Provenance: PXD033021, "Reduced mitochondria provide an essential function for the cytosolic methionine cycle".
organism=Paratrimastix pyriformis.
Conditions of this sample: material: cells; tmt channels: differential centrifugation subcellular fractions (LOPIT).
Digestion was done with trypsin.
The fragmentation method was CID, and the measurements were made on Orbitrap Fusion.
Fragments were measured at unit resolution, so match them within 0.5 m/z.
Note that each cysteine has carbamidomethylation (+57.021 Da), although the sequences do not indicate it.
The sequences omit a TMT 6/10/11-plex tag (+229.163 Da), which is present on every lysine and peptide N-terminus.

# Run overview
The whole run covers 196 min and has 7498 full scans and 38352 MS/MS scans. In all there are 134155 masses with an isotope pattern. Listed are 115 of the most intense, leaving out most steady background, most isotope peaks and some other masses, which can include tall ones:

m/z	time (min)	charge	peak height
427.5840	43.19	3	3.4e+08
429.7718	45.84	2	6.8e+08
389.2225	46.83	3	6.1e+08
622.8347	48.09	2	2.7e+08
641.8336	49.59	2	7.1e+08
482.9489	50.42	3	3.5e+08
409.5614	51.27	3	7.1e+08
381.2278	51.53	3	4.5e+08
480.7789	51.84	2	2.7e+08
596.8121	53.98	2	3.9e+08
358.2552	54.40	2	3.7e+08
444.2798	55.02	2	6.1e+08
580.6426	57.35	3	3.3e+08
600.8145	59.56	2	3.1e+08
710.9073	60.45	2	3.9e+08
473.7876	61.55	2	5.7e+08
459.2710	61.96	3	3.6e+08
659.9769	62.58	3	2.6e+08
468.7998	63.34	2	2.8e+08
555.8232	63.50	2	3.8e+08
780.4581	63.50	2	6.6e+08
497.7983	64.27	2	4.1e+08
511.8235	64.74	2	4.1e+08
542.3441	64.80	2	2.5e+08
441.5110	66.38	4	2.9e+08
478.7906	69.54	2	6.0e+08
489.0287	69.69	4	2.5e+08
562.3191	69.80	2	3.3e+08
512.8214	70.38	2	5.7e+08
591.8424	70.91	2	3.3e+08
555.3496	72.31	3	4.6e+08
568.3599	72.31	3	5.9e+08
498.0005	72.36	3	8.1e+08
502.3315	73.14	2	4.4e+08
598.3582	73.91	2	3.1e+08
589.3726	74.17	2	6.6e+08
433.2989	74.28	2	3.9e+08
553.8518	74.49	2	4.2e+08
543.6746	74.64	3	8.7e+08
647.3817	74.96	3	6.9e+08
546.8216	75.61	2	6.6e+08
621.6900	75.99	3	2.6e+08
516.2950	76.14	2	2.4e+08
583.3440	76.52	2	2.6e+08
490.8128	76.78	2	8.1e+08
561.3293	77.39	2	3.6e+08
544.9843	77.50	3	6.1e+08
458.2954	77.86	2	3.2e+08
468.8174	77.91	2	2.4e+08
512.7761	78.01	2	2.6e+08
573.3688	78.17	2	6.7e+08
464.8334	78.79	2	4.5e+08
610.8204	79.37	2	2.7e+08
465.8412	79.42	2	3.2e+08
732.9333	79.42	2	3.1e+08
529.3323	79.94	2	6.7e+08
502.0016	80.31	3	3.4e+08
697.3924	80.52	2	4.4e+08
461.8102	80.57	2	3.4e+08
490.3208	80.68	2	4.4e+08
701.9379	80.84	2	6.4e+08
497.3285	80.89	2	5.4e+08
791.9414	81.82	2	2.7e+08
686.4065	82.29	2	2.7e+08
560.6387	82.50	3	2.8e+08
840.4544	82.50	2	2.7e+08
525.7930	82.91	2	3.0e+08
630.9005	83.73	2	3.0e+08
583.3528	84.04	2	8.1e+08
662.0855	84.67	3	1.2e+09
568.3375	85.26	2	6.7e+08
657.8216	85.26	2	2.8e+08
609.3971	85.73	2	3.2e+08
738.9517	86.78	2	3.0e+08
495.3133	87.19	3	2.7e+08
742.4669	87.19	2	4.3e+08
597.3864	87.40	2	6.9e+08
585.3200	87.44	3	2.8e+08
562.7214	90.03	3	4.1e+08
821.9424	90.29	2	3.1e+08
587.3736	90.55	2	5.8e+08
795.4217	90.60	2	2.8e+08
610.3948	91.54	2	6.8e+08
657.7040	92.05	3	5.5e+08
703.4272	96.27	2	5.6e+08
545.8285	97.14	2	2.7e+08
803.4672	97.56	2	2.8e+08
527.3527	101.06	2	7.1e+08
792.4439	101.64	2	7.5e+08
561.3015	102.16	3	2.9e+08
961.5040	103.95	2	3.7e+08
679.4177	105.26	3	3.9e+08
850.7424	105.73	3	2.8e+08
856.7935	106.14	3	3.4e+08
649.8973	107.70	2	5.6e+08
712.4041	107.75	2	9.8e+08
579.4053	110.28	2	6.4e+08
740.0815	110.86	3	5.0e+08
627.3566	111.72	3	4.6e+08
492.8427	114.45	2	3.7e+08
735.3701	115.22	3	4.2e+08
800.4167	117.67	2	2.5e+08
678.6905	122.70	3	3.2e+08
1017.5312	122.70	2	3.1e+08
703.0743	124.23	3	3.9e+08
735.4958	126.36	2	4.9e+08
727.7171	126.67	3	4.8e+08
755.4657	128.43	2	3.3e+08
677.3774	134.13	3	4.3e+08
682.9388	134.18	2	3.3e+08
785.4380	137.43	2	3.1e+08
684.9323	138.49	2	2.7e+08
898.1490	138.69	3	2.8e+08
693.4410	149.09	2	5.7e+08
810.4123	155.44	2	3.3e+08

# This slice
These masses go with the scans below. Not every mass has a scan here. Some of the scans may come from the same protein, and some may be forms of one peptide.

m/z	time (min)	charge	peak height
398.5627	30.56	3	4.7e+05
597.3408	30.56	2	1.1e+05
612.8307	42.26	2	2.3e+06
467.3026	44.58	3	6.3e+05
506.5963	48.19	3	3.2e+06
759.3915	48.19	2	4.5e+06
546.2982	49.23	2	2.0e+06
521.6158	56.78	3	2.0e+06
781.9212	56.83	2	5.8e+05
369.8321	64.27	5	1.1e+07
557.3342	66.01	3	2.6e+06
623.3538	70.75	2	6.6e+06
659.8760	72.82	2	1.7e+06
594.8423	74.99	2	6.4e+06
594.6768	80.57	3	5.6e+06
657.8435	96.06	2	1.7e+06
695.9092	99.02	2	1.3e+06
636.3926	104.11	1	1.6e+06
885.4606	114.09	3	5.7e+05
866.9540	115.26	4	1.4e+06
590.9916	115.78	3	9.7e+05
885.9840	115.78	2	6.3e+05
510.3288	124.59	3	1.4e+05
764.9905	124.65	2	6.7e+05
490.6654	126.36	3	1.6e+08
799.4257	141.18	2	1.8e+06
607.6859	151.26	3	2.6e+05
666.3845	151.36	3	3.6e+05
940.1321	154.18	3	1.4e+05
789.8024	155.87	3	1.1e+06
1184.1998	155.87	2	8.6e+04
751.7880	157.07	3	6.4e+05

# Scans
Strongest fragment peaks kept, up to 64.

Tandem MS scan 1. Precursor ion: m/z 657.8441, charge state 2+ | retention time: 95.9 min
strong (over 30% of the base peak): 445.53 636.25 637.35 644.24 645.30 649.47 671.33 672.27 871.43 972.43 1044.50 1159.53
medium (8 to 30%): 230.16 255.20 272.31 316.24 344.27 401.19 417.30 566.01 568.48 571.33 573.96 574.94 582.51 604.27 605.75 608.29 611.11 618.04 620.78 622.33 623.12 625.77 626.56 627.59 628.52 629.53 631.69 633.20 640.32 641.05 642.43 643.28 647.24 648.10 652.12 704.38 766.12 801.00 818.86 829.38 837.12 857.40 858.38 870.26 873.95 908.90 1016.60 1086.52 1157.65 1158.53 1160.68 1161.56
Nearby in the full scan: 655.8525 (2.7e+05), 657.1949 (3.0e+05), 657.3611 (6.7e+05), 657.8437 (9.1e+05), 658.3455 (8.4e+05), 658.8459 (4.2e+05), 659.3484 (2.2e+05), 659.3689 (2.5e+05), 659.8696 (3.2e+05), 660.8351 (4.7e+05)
Peak assignments:
- y2-NH3, 255.20
- y2, 272.31
- a1, 316.24
- b1, 344.27
- a2, 417.30
- b2, 445.53
- y4, 644.24
- b4, 671.33
- b5, 857.40
- y6, 870.26
Interpretation: NTPEWWPR
Reliability: strong

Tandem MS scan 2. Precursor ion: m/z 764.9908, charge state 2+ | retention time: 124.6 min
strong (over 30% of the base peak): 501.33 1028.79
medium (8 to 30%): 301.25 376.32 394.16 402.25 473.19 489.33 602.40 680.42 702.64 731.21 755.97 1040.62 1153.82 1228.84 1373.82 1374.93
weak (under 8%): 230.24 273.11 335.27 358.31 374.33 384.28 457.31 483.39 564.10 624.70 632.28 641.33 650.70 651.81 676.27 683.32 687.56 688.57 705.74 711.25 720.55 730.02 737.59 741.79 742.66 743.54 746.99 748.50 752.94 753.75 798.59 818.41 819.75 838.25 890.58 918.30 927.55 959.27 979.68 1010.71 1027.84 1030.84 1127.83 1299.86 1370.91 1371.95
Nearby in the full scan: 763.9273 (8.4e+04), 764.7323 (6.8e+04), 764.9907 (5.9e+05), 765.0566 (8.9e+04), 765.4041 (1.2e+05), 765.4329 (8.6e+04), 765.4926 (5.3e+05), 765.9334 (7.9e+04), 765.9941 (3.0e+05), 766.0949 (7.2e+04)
Peak assignments:
- a1, 273.11
- b1, 301.25
- y1-H2O, 358.31
- a2, 374.33
- y1, 376.32
- b2-H2O, 384.28
- b2, 402.25
- a3, 473.19
- b3-H2O, 483.39
- y2, 489.33
- b3, 501.33
- y3, 602.40
- y4, 731.21
- prec-H2O++, 755.97
- b6, 798.59
- y5, 818.41
- b7, 927.55
- y7-H2O, 1010.71
- y7, 1028.79
- b8, 1040.62
- y8, 1127.83
- b9, 1153.82
- y9, 1228.84
Interpretation: ATVPLSELLK
Reliability: very strong

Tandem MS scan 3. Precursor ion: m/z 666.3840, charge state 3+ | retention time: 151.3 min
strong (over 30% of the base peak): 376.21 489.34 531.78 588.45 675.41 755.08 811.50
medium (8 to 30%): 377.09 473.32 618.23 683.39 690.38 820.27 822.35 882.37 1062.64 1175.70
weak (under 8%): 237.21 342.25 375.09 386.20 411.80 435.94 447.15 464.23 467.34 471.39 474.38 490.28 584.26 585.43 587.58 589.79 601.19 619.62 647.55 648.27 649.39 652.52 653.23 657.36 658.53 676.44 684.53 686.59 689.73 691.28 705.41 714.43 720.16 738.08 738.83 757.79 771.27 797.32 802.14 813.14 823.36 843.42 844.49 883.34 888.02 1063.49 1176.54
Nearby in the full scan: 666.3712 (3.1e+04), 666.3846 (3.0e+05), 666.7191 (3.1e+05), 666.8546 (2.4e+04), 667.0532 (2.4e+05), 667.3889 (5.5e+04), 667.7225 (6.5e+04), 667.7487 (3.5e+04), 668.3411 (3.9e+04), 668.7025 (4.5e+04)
Peak assignments:
- y1, 376.21
- y1 M+1, 377.09
- b6++, 467.34
- y2, 489.34
- y2 M+1, 490.28
- b7++, 531.78
- b8++, 588.45
- y3, 618.23
- y4-H2O, 657.36
- y4, 675.41
- y4 M+1, 676.44
- b10++, 690.38
- b4, 705.41
- b11++, 755.08
- b12++, 811.50
- b5 or y12++, 820.27
- y5, 822.35
- y5 M+1, 823.36
- b7, 1062.64
- b7 M+1, 1063.49
- b8, 1175.70
- b8 M+1, 1176.54
Interpretation: QYALDLELFGEIK
Reliability: very strong

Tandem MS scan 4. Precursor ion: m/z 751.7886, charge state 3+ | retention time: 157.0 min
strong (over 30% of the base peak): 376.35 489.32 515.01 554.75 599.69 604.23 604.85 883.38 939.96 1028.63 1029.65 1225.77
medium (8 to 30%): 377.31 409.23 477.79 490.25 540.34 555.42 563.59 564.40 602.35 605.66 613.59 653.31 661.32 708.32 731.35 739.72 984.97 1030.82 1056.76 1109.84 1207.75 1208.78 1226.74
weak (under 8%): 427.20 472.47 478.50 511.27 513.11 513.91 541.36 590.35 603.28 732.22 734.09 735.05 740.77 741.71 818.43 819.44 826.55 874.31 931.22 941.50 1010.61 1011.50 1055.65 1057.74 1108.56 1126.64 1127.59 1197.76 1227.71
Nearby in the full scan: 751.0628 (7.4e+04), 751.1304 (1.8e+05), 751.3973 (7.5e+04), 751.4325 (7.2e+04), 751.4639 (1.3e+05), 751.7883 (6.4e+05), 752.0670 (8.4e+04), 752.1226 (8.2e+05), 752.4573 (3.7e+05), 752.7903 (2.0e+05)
Against scan 2, this peptide measures about 724.38 Da heavier. Recurring here: that scan's y1, y2, y3, y4, y5, y7 and y8. Shifted by that mass: that scan's b2 to 1126.64 (b10 here), b3 to 1225.77 (b11 here).
Peak assignments:
- y1, 376.35
- y1 M+1, 377.31
- b8++, 477.79
- y2, 489.32
- y2 M+1, 490.25
- b3, 511.27
- y7++, 515.01
- b10-H2O++, 554.75
- y3, 602.35
- y3 M+1, 603.28
- b11-H2O++, 604.23
- b11++, 613.59
- y4, 731.35
- y4 M+1, 732.22
- y5, 818.43
- y5 M+1, 819.44
- b7 or b16++, 883.38
- b17++, 939.96
- y7-H2O, 1010.61
- y7-NH3, 1011.50
- y7, 1028.63
- y7 M+1, 1029.65
- b10-H2O, 1108.56
- b10, 1126.64
- y8, 1127.59
- b11-H2O, 1207.75
- b11, 1225.77
- b11 M+1, 1226.74
Interpretation: PLALDSGAATVPLSELLK
Reliability: very strong

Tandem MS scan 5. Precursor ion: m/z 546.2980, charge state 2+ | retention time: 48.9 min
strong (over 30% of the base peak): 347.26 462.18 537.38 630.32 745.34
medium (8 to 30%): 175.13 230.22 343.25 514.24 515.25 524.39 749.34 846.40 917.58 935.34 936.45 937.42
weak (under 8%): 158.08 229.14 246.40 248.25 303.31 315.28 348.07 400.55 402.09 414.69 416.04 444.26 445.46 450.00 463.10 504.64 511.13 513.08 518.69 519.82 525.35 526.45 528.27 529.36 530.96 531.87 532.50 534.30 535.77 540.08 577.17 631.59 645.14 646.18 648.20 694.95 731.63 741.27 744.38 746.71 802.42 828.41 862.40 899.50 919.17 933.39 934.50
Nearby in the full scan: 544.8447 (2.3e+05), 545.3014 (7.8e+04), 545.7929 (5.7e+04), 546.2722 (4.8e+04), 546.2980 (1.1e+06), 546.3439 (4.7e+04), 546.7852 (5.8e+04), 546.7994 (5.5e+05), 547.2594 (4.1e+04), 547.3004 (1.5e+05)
Peak assignments:
- y1-NH3, 158.08
- y1, 175.13
- y2-NH3, 229.14
- a1, 315.28
- b1, 343.25
- y3, 347.26
- y4, 462.18
- y4 M+1, 463.10
- prec-H2O++, 537.38
- y5, 577.17
- b4, 630.32
- y6, 648.20
- b5, 745.34
- y7, 749.34
- b6-H2O, 828.41
- b6, 846.40
- b7-H2O, 899.50
- b7, 917.58
Interpretation: LTADDTAR
Reliability: very strong

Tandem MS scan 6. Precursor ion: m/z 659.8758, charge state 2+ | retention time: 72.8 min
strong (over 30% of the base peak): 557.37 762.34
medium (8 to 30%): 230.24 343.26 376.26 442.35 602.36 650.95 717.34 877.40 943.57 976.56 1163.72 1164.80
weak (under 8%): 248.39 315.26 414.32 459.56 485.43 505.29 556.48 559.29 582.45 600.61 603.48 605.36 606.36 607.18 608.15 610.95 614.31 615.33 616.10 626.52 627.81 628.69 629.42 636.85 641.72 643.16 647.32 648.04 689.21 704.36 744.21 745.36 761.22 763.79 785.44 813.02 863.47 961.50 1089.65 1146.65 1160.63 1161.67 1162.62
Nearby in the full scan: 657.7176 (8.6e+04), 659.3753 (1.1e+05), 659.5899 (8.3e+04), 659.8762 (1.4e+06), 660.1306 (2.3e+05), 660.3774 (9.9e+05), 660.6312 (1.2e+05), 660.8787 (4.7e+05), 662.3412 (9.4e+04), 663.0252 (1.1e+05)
Peak assignments:
- a1, 315.26
- b1, 343.26
- y1, 376.26
- b2, 442.35
- y2, 505.29
- b3, 557.37
- y3, 602.36
- y3 M+1, 603.48
- prec-H2O++, 650.95
- b4, 717.34
- y4-NH3, 745.36
- y4, 762.34
- y5, 877.40
- b6, 943.57
- y6, 976.56
Interpretation: LVDCPEK
Reliability: very strong

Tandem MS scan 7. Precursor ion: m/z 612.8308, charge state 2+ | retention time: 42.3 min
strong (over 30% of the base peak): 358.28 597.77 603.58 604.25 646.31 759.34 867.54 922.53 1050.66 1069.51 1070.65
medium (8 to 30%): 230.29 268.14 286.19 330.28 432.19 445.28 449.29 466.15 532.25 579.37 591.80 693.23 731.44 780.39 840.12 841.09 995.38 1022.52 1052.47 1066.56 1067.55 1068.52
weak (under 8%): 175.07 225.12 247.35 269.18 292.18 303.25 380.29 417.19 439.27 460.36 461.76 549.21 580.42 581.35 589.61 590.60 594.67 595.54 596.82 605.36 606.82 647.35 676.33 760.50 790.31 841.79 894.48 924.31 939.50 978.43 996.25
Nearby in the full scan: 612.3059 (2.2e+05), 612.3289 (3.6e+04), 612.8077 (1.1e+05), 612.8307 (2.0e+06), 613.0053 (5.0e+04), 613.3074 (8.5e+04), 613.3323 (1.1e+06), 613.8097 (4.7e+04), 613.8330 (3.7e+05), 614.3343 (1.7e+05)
Peak assignments:
- y1, 175.07
- y2-NH3, 286.19
- y2, 303.25
- a1, 330.28
- b1, 358.28
- a2, 417.19
- b2, 445.28
- y3-NH3, 449.29
- y3, 466.15
- b3, 532.25
- y4, 579.37
- y4 M+1, 580.42
- prec-H2O++, 604.25
- b4, 646.31
- b4 M+1, 647.35
- y5-NH3, 676.33
- a5, 731.44
- b5, 759.34
- b5 M+1, 760.50
- y6, 780.39
- y7, 867.54
- a6, 894.48
- b6, 922.53
- a7, 1022.52
- b7, 1050.66
Interpretation: QSSNLYQR
Reliability: very strong

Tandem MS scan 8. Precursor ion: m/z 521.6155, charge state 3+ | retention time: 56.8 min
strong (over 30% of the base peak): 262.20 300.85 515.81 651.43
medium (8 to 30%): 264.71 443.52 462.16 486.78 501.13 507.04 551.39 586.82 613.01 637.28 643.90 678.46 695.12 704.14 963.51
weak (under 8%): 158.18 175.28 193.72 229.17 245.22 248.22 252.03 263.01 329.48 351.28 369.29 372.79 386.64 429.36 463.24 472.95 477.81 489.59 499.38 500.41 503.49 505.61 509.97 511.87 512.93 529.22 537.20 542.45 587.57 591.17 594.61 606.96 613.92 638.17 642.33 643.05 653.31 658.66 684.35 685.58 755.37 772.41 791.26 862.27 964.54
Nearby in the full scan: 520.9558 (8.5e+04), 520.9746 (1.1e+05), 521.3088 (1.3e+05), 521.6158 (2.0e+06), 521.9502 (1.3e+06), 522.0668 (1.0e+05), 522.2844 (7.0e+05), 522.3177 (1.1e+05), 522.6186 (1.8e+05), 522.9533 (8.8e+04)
Peak assignments:
- y1-NH3, 158.18
- y1, 175.28
- y2, 262.20
- b3++, 300.85
- b6++, 443.52
- y4, 462.16
- y4 M+1, 463.24
- b7++, 486.78
- prec-H2O+++, 515.81
- b8++, 551.39
- b9++, 586.82
- y5, 591.17
- b10++, 651.43
- y6, 678.46
- b11++, 695.12
- b5, 772.41
- y9, 963.51
- y9 M+1, 964.54
Interpretation: RVDTALSEAESR
Reliability: very strong

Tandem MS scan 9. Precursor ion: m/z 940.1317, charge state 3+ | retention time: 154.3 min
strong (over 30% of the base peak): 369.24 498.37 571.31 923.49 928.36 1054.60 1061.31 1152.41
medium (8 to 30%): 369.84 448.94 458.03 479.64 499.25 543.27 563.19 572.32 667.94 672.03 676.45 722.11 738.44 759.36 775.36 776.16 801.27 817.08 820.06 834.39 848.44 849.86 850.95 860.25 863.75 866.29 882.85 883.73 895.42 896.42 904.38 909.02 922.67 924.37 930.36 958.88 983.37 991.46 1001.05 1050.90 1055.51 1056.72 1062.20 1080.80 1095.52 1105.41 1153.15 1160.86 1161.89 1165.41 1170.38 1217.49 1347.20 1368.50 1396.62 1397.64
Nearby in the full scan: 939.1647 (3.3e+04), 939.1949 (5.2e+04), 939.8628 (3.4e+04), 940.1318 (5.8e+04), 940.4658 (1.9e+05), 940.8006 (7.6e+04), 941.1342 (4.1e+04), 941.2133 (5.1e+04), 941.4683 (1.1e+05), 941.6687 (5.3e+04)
Peak assignments:
- y3, 369.24
- y4, 498.37
- y4 M+1, 499.25
- a3, 543.27
- b3, 571.31
- b3 M+1, 572.32
- b11++, 722.11
- y14++, 834.39
- y15++, 882.85
- b6, 896.42
- b7, 983.37
- b8, 1054.60
- b8 M+1, 1055.51
- b17++, 1061.31
- b18-H2O++, 1095.52
- b19-H2O++, 1152.41
Interpretation: DLLPEVSAPMCQFMSNASIEPPR
Reliability: strong

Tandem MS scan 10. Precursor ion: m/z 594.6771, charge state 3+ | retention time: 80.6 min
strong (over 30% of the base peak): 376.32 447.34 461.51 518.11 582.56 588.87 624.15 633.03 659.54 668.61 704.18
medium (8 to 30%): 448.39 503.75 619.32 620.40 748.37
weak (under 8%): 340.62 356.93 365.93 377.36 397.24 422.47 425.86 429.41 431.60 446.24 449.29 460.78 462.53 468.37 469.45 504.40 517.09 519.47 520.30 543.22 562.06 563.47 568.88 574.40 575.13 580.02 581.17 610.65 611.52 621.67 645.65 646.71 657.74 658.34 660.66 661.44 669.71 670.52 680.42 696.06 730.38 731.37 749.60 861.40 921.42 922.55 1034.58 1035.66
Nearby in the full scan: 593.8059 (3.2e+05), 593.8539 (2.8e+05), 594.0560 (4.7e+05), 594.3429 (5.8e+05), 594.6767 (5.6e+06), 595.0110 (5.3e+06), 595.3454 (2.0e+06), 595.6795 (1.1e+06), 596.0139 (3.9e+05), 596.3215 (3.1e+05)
Peak assignments:
- y1, 376.32
- y1 M+1, 377.36
- b5++, 397.24
- b6++, 425.86
- y2, 447.34
- y2 M+1, 448.39
- b7++, 461.51
- b2, 468.37
- b2 M+1, 469.45
- b8++ or y3, 518.11
- b9++, 582.56
- prec-H2O+++, 588.87
- y4, 619.32
- y4 M+1, 620.40
- b10++, 633.03
- b11-H2O++, 659.54
- b11++, 668.61
- b4, 680.42
- b12++, 704.18
- y5-H2O, 730.38
- y5, 748.37
- y6, 861.40
- b7, 921.42
- b8, 1034.58
- b8 M+1, 1035.66
Interpretation: THPDLGAIETAAK
Reliability: very strong

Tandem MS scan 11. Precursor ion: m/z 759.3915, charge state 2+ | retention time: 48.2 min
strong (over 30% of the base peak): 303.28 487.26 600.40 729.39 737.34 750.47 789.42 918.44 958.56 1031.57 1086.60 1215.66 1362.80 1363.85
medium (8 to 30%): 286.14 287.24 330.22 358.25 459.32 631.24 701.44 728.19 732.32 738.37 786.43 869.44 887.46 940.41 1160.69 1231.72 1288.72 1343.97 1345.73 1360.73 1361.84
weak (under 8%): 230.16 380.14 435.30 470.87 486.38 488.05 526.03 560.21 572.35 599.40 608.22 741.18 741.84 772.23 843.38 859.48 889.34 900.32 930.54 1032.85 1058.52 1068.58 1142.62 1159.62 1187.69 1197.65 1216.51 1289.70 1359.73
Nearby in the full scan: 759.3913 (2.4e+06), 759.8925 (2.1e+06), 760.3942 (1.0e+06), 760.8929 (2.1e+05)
Peak assignments:
- y2-NH3, 286.14
- b1, 287.24
- y2, 303.28
- a2, 330.22
- b2, 358.25
- a3, 459.32
- b3, 487.26
- y4, 560.21
- a4, 572.35
- b4, 600.40
- y5, 631.24
- a5, 701.44
- b5, 729.39
- y6, 732.32
- prec-H2O++, 750.47
- b6, 786.43
- y7, 789.42
- a7, 859.48
- b7-H2O, 869.44
- b7, 887.46
- y8, 918.44
- a8, 930.54
- b8, 958.56
- y9, 1031.57
- a9, 1058.52
- b9-H2O, 1068.58
- b9, 1086.60
- y10-H2O, 1142.62
- y10, 1160.69
- a10, 1187.69
- b10-H2O, 1197.65
- b10, 1215.66
- b10 M+1, 1216.51
- y11, 1231.72
Interpretation: GAEIEGTAQEQR
Reliability: very strong

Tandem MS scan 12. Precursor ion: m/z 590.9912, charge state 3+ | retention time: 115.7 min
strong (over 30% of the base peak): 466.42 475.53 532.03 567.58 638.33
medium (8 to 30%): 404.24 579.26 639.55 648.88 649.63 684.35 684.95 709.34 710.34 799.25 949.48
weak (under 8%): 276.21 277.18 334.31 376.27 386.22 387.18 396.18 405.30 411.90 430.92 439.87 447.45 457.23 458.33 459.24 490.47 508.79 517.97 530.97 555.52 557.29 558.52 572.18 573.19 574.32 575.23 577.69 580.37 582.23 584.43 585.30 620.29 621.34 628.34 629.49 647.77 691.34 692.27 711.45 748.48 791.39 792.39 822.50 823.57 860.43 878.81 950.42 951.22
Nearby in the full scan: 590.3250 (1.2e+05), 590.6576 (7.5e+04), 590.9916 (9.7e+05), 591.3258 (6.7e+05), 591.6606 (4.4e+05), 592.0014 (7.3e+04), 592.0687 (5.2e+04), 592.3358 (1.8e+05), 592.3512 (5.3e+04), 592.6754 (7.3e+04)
Peak assignments:
- y2, 276.21
- y3-H2O, 386.22
- y3, 404.24
- y3 M+1, 405.30
- y7++, 411.90
- y4-H2O, 457.23
- b2, 458.33
- b7-H2O++, 466.42
- b7++, 475.53
- b8++, 532.03
- b9++, 567.58
- y5-H2O, 620.29
- b4, 628.34
- b4 M+1, 629.49
- y5, 638.33
- b11++, 684.35
- y6-H2O, 691.34
- y6, 709.34
- y6 M+1, 710.34
- b5, 791.39
- b5 M+1, 792.39
- b13++, 799.25
- y7, 822.50
- y7 M+1, 823.57
- b7, 949.48
- b7 M+1, 950.42
Interpretation: DLVAYSAIAYAQTR
Reliability: very strong

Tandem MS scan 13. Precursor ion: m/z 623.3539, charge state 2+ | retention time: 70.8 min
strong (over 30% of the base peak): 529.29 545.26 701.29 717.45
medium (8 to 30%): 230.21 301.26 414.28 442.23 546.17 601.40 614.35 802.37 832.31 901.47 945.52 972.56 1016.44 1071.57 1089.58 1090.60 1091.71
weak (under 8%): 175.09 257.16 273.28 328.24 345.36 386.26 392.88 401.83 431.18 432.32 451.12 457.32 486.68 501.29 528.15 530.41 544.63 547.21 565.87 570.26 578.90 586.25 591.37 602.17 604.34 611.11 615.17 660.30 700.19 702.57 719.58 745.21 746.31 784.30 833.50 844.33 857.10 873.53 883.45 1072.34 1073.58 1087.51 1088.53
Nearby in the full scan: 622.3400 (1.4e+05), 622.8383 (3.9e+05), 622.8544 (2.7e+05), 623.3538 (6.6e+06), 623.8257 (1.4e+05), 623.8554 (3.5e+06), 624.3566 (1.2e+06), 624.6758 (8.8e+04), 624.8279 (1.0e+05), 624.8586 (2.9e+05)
Peak assignments:
- y1, 175.09
- y2-NH3, 257.16
- b1, 301.26
- y3-NH3, 328.24
- y3, 345.36
- a2, 386.26
- b2, 414.28
- a3, 501.29
- b3, 529.29
- b3 M+1, 530.41
- y5, 545.26
- y5 M+1, 546.17
- prec-H2O++, 614.35
- b5, 701.29
- y7, 717.45
- b6-H2O, 784.30
- b6, 802.37
- y8, 832.31
- y8 M+1, 833.50
- b7-H2O, 883.45
- b7, 901.47
- y9, 945.52
- b8, 972.56
- b9, 1071.57
Interpretation: ALDGDTVAVR
Reliability: very strong

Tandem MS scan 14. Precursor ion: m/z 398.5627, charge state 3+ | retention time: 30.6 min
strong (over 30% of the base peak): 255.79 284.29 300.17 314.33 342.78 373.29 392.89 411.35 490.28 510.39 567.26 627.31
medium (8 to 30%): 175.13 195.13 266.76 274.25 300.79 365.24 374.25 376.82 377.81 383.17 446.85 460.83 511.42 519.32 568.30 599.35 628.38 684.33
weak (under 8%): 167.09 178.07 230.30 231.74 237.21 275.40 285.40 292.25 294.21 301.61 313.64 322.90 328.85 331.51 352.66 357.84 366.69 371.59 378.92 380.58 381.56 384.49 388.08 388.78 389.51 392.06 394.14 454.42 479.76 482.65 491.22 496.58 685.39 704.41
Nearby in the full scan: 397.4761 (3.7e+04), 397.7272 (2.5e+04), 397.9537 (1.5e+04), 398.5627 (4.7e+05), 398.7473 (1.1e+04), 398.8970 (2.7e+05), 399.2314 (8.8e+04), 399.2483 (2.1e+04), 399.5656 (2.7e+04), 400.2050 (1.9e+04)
Peak assignments:
- y1, 175.13
- y4++, 255.79
- y2, 274.25
- y5++, 284.29
- b3++, 314.33
- b4++, 342.78
- y6++, 352.66
- a1, 365.24
- y3, 373.29
- y3 M+1, 374.25
- prec-H2O+++, 392.89
- b5++, 411.35
- b6++, 460.83
- b2, 490.28
- b2 M+1, 491.22
- b7++ or y4, 510.39
- y5, 567.26
- y5 M+1, 568.30
- a3, 599.35
- b3, 627.31
- b3 M+1, 628.38
- b4, 684.33
- b4 M+1, 685.39
- y6, 704.41
Interpretation: YPHGHVVR
Reliability: very strong

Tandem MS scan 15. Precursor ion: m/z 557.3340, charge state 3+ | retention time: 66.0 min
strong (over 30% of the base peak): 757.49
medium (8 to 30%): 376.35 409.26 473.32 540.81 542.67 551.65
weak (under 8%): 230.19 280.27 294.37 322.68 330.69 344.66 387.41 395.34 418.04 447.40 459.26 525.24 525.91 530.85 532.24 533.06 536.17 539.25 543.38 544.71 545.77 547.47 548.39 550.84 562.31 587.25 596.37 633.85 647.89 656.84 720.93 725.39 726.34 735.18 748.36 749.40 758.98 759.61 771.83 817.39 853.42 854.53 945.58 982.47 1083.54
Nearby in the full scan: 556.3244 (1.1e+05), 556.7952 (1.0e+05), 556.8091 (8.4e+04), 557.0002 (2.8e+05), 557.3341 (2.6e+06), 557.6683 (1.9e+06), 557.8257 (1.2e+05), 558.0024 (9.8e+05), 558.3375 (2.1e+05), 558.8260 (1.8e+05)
Peak assignments:
- y1, 376.35
- b3++, 409.26
- b4++, 473.32
- y6++, 542.67
- b5-H2O++, 545.77
- prec-H2O+++, 551.65
- y2, 562.31
- b6++, 647.89
- y3, 725.39
- y3 M+1, 726.34
- y4, 853.42
- y4 M+1, 854.53
- b4, 945.58
Interpretation: KTEQYWK
Reliability: very strong

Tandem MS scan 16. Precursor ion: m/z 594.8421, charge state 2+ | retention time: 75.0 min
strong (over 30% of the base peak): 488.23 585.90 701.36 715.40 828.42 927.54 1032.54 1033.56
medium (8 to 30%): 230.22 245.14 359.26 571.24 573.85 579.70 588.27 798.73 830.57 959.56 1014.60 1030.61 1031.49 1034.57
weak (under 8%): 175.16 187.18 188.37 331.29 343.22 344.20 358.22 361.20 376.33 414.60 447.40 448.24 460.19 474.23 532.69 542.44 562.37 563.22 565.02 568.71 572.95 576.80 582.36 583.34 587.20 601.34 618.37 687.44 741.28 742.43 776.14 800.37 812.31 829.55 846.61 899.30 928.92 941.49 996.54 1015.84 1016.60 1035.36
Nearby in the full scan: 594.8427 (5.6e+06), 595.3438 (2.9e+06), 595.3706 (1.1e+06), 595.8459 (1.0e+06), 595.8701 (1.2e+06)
Peak assignments:
- y1, 175.16
- y2-NH3, 245.14
- a1, 331.29
- y3-H2O, 343.22
- y3-NH3, 344.20
- b1, 359.26
- y3, 361.20
- a2, 460.19
- y4, 474.23
- b2, 488.23
- y5-NH3, 571.24
- b3-H2O, 583.34
- prec-H2O++, 585.90
- y5, 588.27
- b3, 601.34
- a4, 687.44
- y6, 701.36
- b4, 715.40
- b5, 828.42
- b5 M+1, 829.55
- y7, 830.57
- b6, 927.54
- b7-H2O, 996.54
- b7, 1014.60
Interpretation: EEINLVSR
Reliability: very strong

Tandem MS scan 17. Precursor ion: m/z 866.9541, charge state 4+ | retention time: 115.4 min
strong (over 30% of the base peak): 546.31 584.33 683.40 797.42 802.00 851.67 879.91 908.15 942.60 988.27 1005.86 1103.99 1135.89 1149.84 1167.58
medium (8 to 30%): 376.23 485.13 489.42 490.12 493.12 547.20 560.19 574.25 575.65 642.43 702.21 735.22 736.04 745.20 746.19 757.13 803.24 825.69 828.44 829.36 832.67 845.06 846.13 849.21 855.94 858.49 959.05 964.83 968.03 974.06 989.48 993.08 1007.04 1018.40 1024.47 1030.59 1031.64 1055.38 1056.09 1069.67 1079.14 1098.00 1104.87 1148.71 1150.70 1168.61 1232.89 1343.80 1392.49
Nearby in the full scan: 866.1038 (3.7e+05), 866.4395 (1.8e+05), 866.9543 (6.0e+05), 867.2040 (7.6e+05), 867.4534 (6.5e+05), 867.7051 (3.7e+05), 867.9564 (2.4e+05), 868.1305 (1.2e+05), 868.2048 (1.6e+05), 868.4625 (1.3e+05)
Peak assignments:
- y1, 376.23
- y2, 489.42
- y3, 546.31
- y3 M+1, 547.20
- b8++, 574.25
- y8++, 584.33
- b4, 642.43
- y4, 683.40
- y5, 797.42
- b13++, 802.00
- b6, 828.44
- b14++, 851.67
- y20+++, 879.91
- b15++, 908.15
- b23+++, 974.06
- b16++ or y14++, 988.27
- b24+++, 993.08
- b17++, 1069.67
- b18++, 1149.84
- y8, 1167.58
- y8 M+1, 1168.61
Interpretation: ALVEADRYPGTSLVICYCPCINHGLK
Reliability: very strong

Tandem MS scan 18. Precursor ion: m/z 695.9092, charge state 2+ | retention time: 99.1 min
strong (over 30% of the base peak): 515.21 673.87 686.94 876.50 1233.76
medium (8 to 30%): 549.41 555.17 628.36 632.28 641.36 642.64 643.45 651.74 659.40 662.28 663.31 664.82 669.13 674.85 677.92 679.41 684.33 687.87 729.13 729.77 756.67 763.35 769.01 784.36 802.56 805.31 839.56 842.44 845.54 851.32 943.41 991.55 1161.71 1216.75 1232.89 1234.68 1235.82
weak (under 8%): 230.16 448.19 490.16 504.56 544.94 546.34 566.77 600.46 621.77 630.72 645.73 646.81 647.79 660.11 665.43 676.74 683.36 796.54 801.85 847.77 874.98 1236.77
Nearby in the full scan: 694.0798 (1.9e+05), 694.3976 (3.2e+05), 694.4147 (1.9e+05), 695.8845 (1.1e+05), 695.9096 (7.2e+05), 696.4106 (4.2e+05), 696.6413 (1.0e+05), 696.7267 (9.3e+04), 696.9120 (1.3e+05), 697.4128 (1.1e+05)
Peak assignments: -
Interpretation: no reliable match

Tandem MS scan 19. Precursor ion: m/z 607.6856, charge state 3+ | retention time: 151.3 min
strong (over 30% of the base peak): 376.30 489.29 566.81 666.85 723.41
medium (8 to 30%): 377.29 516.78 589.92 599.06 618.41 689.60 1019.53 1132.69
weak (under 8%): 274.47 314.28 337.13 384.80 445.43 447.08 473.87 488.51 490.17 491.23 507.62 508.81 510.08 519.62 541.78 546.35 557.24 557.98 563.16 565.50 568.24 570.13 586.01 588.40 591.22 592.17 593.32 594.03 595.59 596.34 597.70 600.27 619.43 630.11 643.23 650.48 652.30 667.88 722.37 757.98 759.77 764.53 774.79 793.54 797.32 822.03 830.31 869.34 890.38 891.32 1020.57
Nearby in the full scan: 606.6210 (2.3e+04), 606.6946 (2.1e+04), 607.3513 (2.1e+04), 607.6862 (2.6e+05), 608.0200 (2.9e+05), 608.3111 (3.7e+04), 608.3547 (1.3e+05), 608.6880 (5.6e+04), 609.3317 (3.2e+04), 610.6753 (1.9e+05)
Peak assignments:
- y1, 376.30
- y1 M+1, 377.29
- y2, 489.29
- y2 M+1, 490.17
- y8++, 596.34
- y3, 618.41
- y3 M+1, 619.43
- b10++, 666.85
- b11++, 723.41
- b5, 793.54
Interpretation: DGVEYVTLPEIK
Reliability: weak

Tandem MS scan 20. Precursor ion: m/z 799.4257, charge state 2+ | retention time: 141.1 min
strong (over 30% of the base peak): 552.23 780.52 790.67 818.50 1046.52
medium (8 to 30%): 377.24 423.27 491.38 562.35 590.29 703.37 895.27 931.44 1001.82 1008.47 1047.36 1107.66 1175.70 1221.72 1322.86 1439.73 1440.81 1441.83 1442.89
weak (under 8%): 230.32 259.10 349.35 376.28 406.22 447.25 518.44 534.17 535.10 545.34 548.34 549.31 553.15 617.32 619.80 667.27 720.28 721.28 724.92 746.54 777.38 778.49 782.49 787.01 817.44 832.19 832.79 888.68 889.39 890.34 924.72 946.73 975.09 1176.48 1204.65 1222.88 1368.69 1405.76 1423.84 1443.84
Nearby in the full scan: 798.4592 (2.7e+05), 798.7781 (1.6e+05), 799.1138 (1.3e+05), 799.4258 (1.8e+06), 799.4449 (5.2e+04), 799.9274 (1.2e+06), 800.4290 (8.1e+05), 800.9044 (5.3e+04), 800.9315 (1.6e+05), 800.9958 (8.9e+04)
Peak assignments:
- y2-NH3, 259.10
- a1, 349.35
- b1, 377.24
- y3-NH3, 406.22
- y3, 423.27
- b2, 491.38
- y4-H2O, 534.17
- y4-H2O M+1, 535.10
- y4, 552.23
- y4 M+1, 553.15
- a3, 562.35
- b3, 590.29
- y5, 667.27
- b4, 703.37
- y6, 780.52
- prec-H2O++, 790.67
- b5, 818.50
- y7, 895.27
- b6, 931.44
- y8, 1008.47
- b7, 1046.52
- b7 M+1, 1047.36
- y9, 1107.66
- b8, 1175.70
- y10-NH3, 1204.65
- y10, 1221.72
- y10 M+1, 1222.88
- b9, 1322.86
- b10-H2O, 1405.76
- b10, 1423.84
Interpretation: FNVIDLDEFTR
Reliability: very strong

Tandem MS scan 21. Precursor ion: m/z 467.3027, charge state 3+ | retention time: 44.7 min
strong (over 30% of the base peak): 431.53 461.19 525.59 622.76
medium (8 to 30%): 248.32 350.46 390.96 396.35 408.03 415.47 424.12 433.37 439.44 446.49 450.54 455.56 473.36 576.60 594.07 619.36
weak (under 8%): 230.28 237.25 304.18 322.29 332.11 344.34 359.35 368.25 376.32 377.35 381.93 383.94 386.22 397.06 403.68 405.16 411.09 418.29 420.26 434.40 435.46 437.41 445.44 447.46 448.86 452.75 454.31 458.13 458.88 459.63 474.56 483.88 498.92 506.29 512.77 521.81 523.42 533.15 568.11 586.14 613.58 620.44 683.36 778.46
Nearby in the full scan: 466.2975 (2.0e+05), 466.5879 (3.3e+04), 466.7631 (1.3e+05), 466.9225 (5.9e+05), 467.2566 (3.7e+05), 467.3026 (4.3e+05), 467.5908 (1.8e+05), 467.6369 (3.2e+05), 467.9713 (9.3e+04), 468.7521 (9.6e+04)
Peak assignments:
- b4-H2O++, 350.46
- y1, 376.32
- b1, 386.22
- y5++, 390.96
- b5++, 408.03
- y6++, 439.44
- prec-H2O+++, 461.19
- y2, 473.36
- y2 M+1, 474.56
- b2, 523.42
Interpretation: RHPPPLPK
Reliability: very strong

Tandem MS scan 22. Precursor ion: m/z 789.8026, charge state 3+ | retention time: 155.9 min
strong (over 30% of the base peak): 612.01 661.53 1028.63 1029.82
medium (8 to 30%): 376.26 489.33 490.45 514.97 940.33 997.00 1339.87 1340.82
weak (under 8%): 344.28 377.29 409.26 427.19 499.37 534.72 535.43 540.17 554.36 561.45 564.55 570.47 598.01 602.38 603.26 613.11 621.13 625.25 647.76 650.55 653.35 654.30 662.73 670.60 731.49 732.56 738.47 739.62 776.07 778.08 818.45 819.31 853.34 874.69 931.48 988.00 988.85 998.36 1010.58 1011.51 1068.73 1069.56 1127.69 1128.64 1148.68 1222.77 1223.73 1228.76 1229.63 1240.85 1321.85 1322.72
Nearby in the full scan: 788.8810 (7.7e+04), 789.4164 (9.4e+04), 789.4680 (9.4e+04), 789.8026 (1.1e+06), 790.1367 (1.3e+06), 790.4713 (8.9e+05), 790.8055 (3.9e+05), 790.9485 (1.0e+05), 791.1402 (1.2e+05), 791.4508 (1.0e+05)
Relative to scan 4, the neutral mass is about 114.04 Da heavier. The peaks in common include scan 4's y1, y2, y3, y4, y5, y7, y7++ and y8. Shifted by that mass, divided by the ion's charge: that scan's b3 to 625.25 (b4 here), b8++ to 534.72 (b9++ here), b11 to 1339.87 (b12 here), b11++ to 670.60 (b12++ here), b17++ to 997.00 (b18++ here).
Peak assignments:
- y1, 376.26
- y1 M+1, 377.29
- y2, 489.33
- y7++, 514.97
- b9++, 534.72
- b10++, 570.47
- y3, 602.38
- b11-H2O++, 612.01
- b4, 625.25
- b12-H2O++, 661.53
- b12++, 670.60
- y4, 731.49
- y4 M+1, 732.56
- b5, 738.47
- b5 M+1, 739.62
- y5, 818.45
- b17++, 940.33
- b18++, 997.00
- y7, 1028.63
- y7 M+1, 1029.82
- y8, 1127.69
- y8 M+1, 1128.64
- y9, 1228.76
- b12, 1339.87
- b12 M+1, 1340.82
Interpretation: NPLALDSGAATVPLSELLK
Reliability: very strong

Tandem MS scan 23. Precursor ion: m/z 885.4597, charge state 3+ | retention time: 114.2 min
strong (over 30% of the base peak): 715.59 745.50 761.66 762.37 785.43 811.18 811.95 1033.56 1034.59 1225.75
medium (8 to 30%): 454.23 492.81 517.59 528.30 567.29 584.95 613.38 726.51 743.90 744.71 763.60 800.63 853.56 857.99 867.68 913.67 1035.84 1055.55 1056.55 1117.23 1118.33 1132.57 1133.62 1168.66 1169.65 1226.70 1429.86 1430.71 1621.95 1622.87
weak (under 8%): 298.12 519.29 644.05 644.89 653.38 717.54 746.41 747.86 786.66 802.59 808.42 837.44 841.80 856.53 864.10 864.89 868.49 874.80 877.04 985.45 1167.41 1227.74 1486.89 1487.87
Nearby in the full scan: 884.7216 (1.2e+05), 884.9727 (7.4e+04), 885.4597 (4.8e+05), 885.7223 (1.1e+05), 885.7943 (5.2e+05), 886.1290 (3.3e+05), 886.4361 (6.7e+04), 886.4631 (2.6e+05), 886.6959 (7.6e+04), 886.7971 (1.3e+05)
Peak assignments:
- b2-H2O, 454.23
- b8++, 492.81
- y9++, 517.59
- y4-H2O, 519.29
- b9++, 528.30
- y10++, 567.29
- b10++, 584.95
- b11++, 613.38
- y13++, 715.59
- b13-H2O++, 717.54
- b13++, 726.51
- y14++, 743.90
- b14++, 762.37
- b5, 785.43
- y15++, 800.63
- b15-H2O++, 802.59
- y7, 808.42
- b15++, 811.18
- b6, 856.53
- y9, 1033.56
- y9 M+1, 1034.59
- b9, 1055.55
- b9 M+1, 1056.55
- y10, 1132.57
- b10, 1168.66
- b11, 1225.75
- b11 M+1, 1226.70
- y13, 1429.86
- y13 M+1, 1430.71
- y14, 1486.89
- y14 M+1, 1487.87
- b15, 1621.95
- b15 M+1, 1622.87
Interpretation: LESPEAGAALGPEAVPQAEAQSFR
Reliability: strong

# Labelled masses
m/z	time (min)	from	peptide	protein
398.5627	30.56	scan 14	YPHGHVVR	Exosome complex exonuclease RRP44 (A0ABQ8ULG3)
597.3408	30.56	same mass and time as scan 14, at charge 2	YPHGHVVR	Exosome complex exonuclease RRP44 (A0ABQ8ULG3)
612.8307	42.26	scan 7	QSSNLYQR	Exosome complex exonuclease RRP44 (A0ABQ8ULG3)
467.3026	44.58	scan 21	RHPPPLPK	Exosome complex exonuclease RRP44 (A0ABQ8ULG3)
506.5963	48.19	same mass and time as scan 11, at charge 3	GAEIEGTAQEQR	Exosome complex exonuclease RRP44 (A0ABQ8ULG3)
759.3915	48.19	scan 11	GAEIEGTAQEQR	Exosome complex exonuclease RRP44 (A0ABQ8ULG3)
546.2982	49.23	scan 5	LTADDTAR	Uncharacterized protein (A0ABQ8U7T9)
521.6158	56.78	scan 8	RVDTALSEAESR	Uncharacterized protein (A0ABQ8U7T9)
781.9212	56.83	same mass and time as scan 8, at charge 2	RVDTALSEAESR	Uncharacterized protein (A0ABQ8U7T9)
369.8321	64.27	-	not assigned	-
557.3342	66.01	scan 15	KTEQYWK	Uncharacterized protein (A0ABQ8U7T9)
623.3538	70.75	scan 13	ALDGDTVAVR	Exosome complex exonuclease RRP44 (A0ABQ8ULG3)
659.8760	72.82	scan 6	LVDCPEK	Exosome complex exonuclease RRP44 (A0ABQ8ULG3)
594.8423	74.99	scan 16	EEINLVSR	Uncharacterized protein (A0ABQ8U7T9)
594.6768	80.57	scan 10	THPDLGAIETAAK	Exosome complex exonuclease RRP44 (A0ABQ8ULG3)
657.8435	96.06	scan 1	NTPEWWPR	CS domain protein (A0ABQ8UUP5)
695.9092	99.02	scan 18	not assigned	-
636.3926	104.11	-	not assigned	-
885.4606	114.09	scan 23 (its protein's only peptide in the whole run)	LESPEAGAALGPEAVPQAEAQSFR	FYVE-type domain-containing protein (A0ABQ8UWE9) (rests on one peptide)
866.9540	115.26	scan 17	ALVEADRYPGTSLVICYCPCINHGLK	Pyruvate:ferredoxin oxidoreductase (A0ABQ8U3Y7)
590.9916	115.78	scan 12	DLVAYSAIAYAQTR	Exosome complex exonuclease RRP44 (A0ABQ8ULG3)
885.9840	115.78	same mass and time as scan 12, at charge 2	DLVAYSAIAYAQTR	Exosome complex exonuclease RRP44 (A0ABQ8ULG3)
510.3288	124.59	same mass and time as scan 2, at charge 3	ATVPLSELLK	Pyruvate:ferredoxin oxidoreductase (A0ABQ8U3Y7)
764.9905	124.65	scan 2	ATVPLSELLK	Pyruvate:ferredoxin oxidoreductase (A0ABQ8U3Y7)
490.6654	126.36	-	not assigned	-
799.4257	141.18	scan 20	FNVIDLDEFTR	Uncharacterized protein (A0ABQ8ULS7)
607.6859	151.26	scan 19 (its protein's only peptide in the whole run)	DGVEYVTLPEIK (uncertain)	Uncharacterized protein (A0ABQ8UPB2), if the peptide is right (rests on one peptide)
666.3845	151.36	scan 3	QYALDLELFGEIK	CS domain protein (A0ABQ8UUP5)
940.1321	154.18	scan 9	DLLPEVSAPMCQFMSNASIEPPR	Uncharacterized protein (A0ABQ8ULS7)
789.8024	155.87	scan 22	NPLALDSGAATVPLSELLK	Pyruvate:ferredoxin oxidoreductase (A0ABQ8U3Y7)
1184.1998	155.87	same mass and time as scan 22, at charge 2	NPLALDSGAATVPLSELLK	Pyruvate:ferredoxin oxidoreductase (A0ABQ8U3Y7)
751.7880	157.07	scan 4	PLALDSGAATVPLSELLK	Pyruvate:ferredoxin oxidoreductase (A0ABQ8U3Y7)

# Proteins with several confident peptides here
- Scans 1 and 3: 2 peptides of CS domain protein (PAPYR_2304, A0ABQ8UUP5). These scans cover residues 52-64 and 84-91 of its 218 residues.
- Scans 2, 4, 17 and 22: 4 peptides of Pyruvate:ferredoxin oxidoreductase (PAPYR_13313, A0ABQ8U3Y7). These scans cover residues 26-51 and 85-103 of its 162 residues.
- Scans 5, 8, 15 and 16: 4 peptides of Uncharacterized protein (PAPYR_9687, A0ABQ8U7T9). These scans cover residues 647-653, 670-677, 728-739 and 792-799 of its 1267 residues.
- Scans 6, 7, 10, 11, 12, 13, 14 and 21: 8 peptides of Exosome complex exonuclease RRP44 (PAPYR_4419, A0ABQ8ULG3). These scans cover residues 99-106, 110-116, 200-213, 316-325, 412-423, 503-510, 790-797 and 1079-1091 of its 1204 residues.
- Scans 9 and 20: 2 peptides of Uncharacterized protein (PAPYR_5843, A0ABQ8ULS7). These scans cover residues 47-69 and 844-854 of its 1007 residues.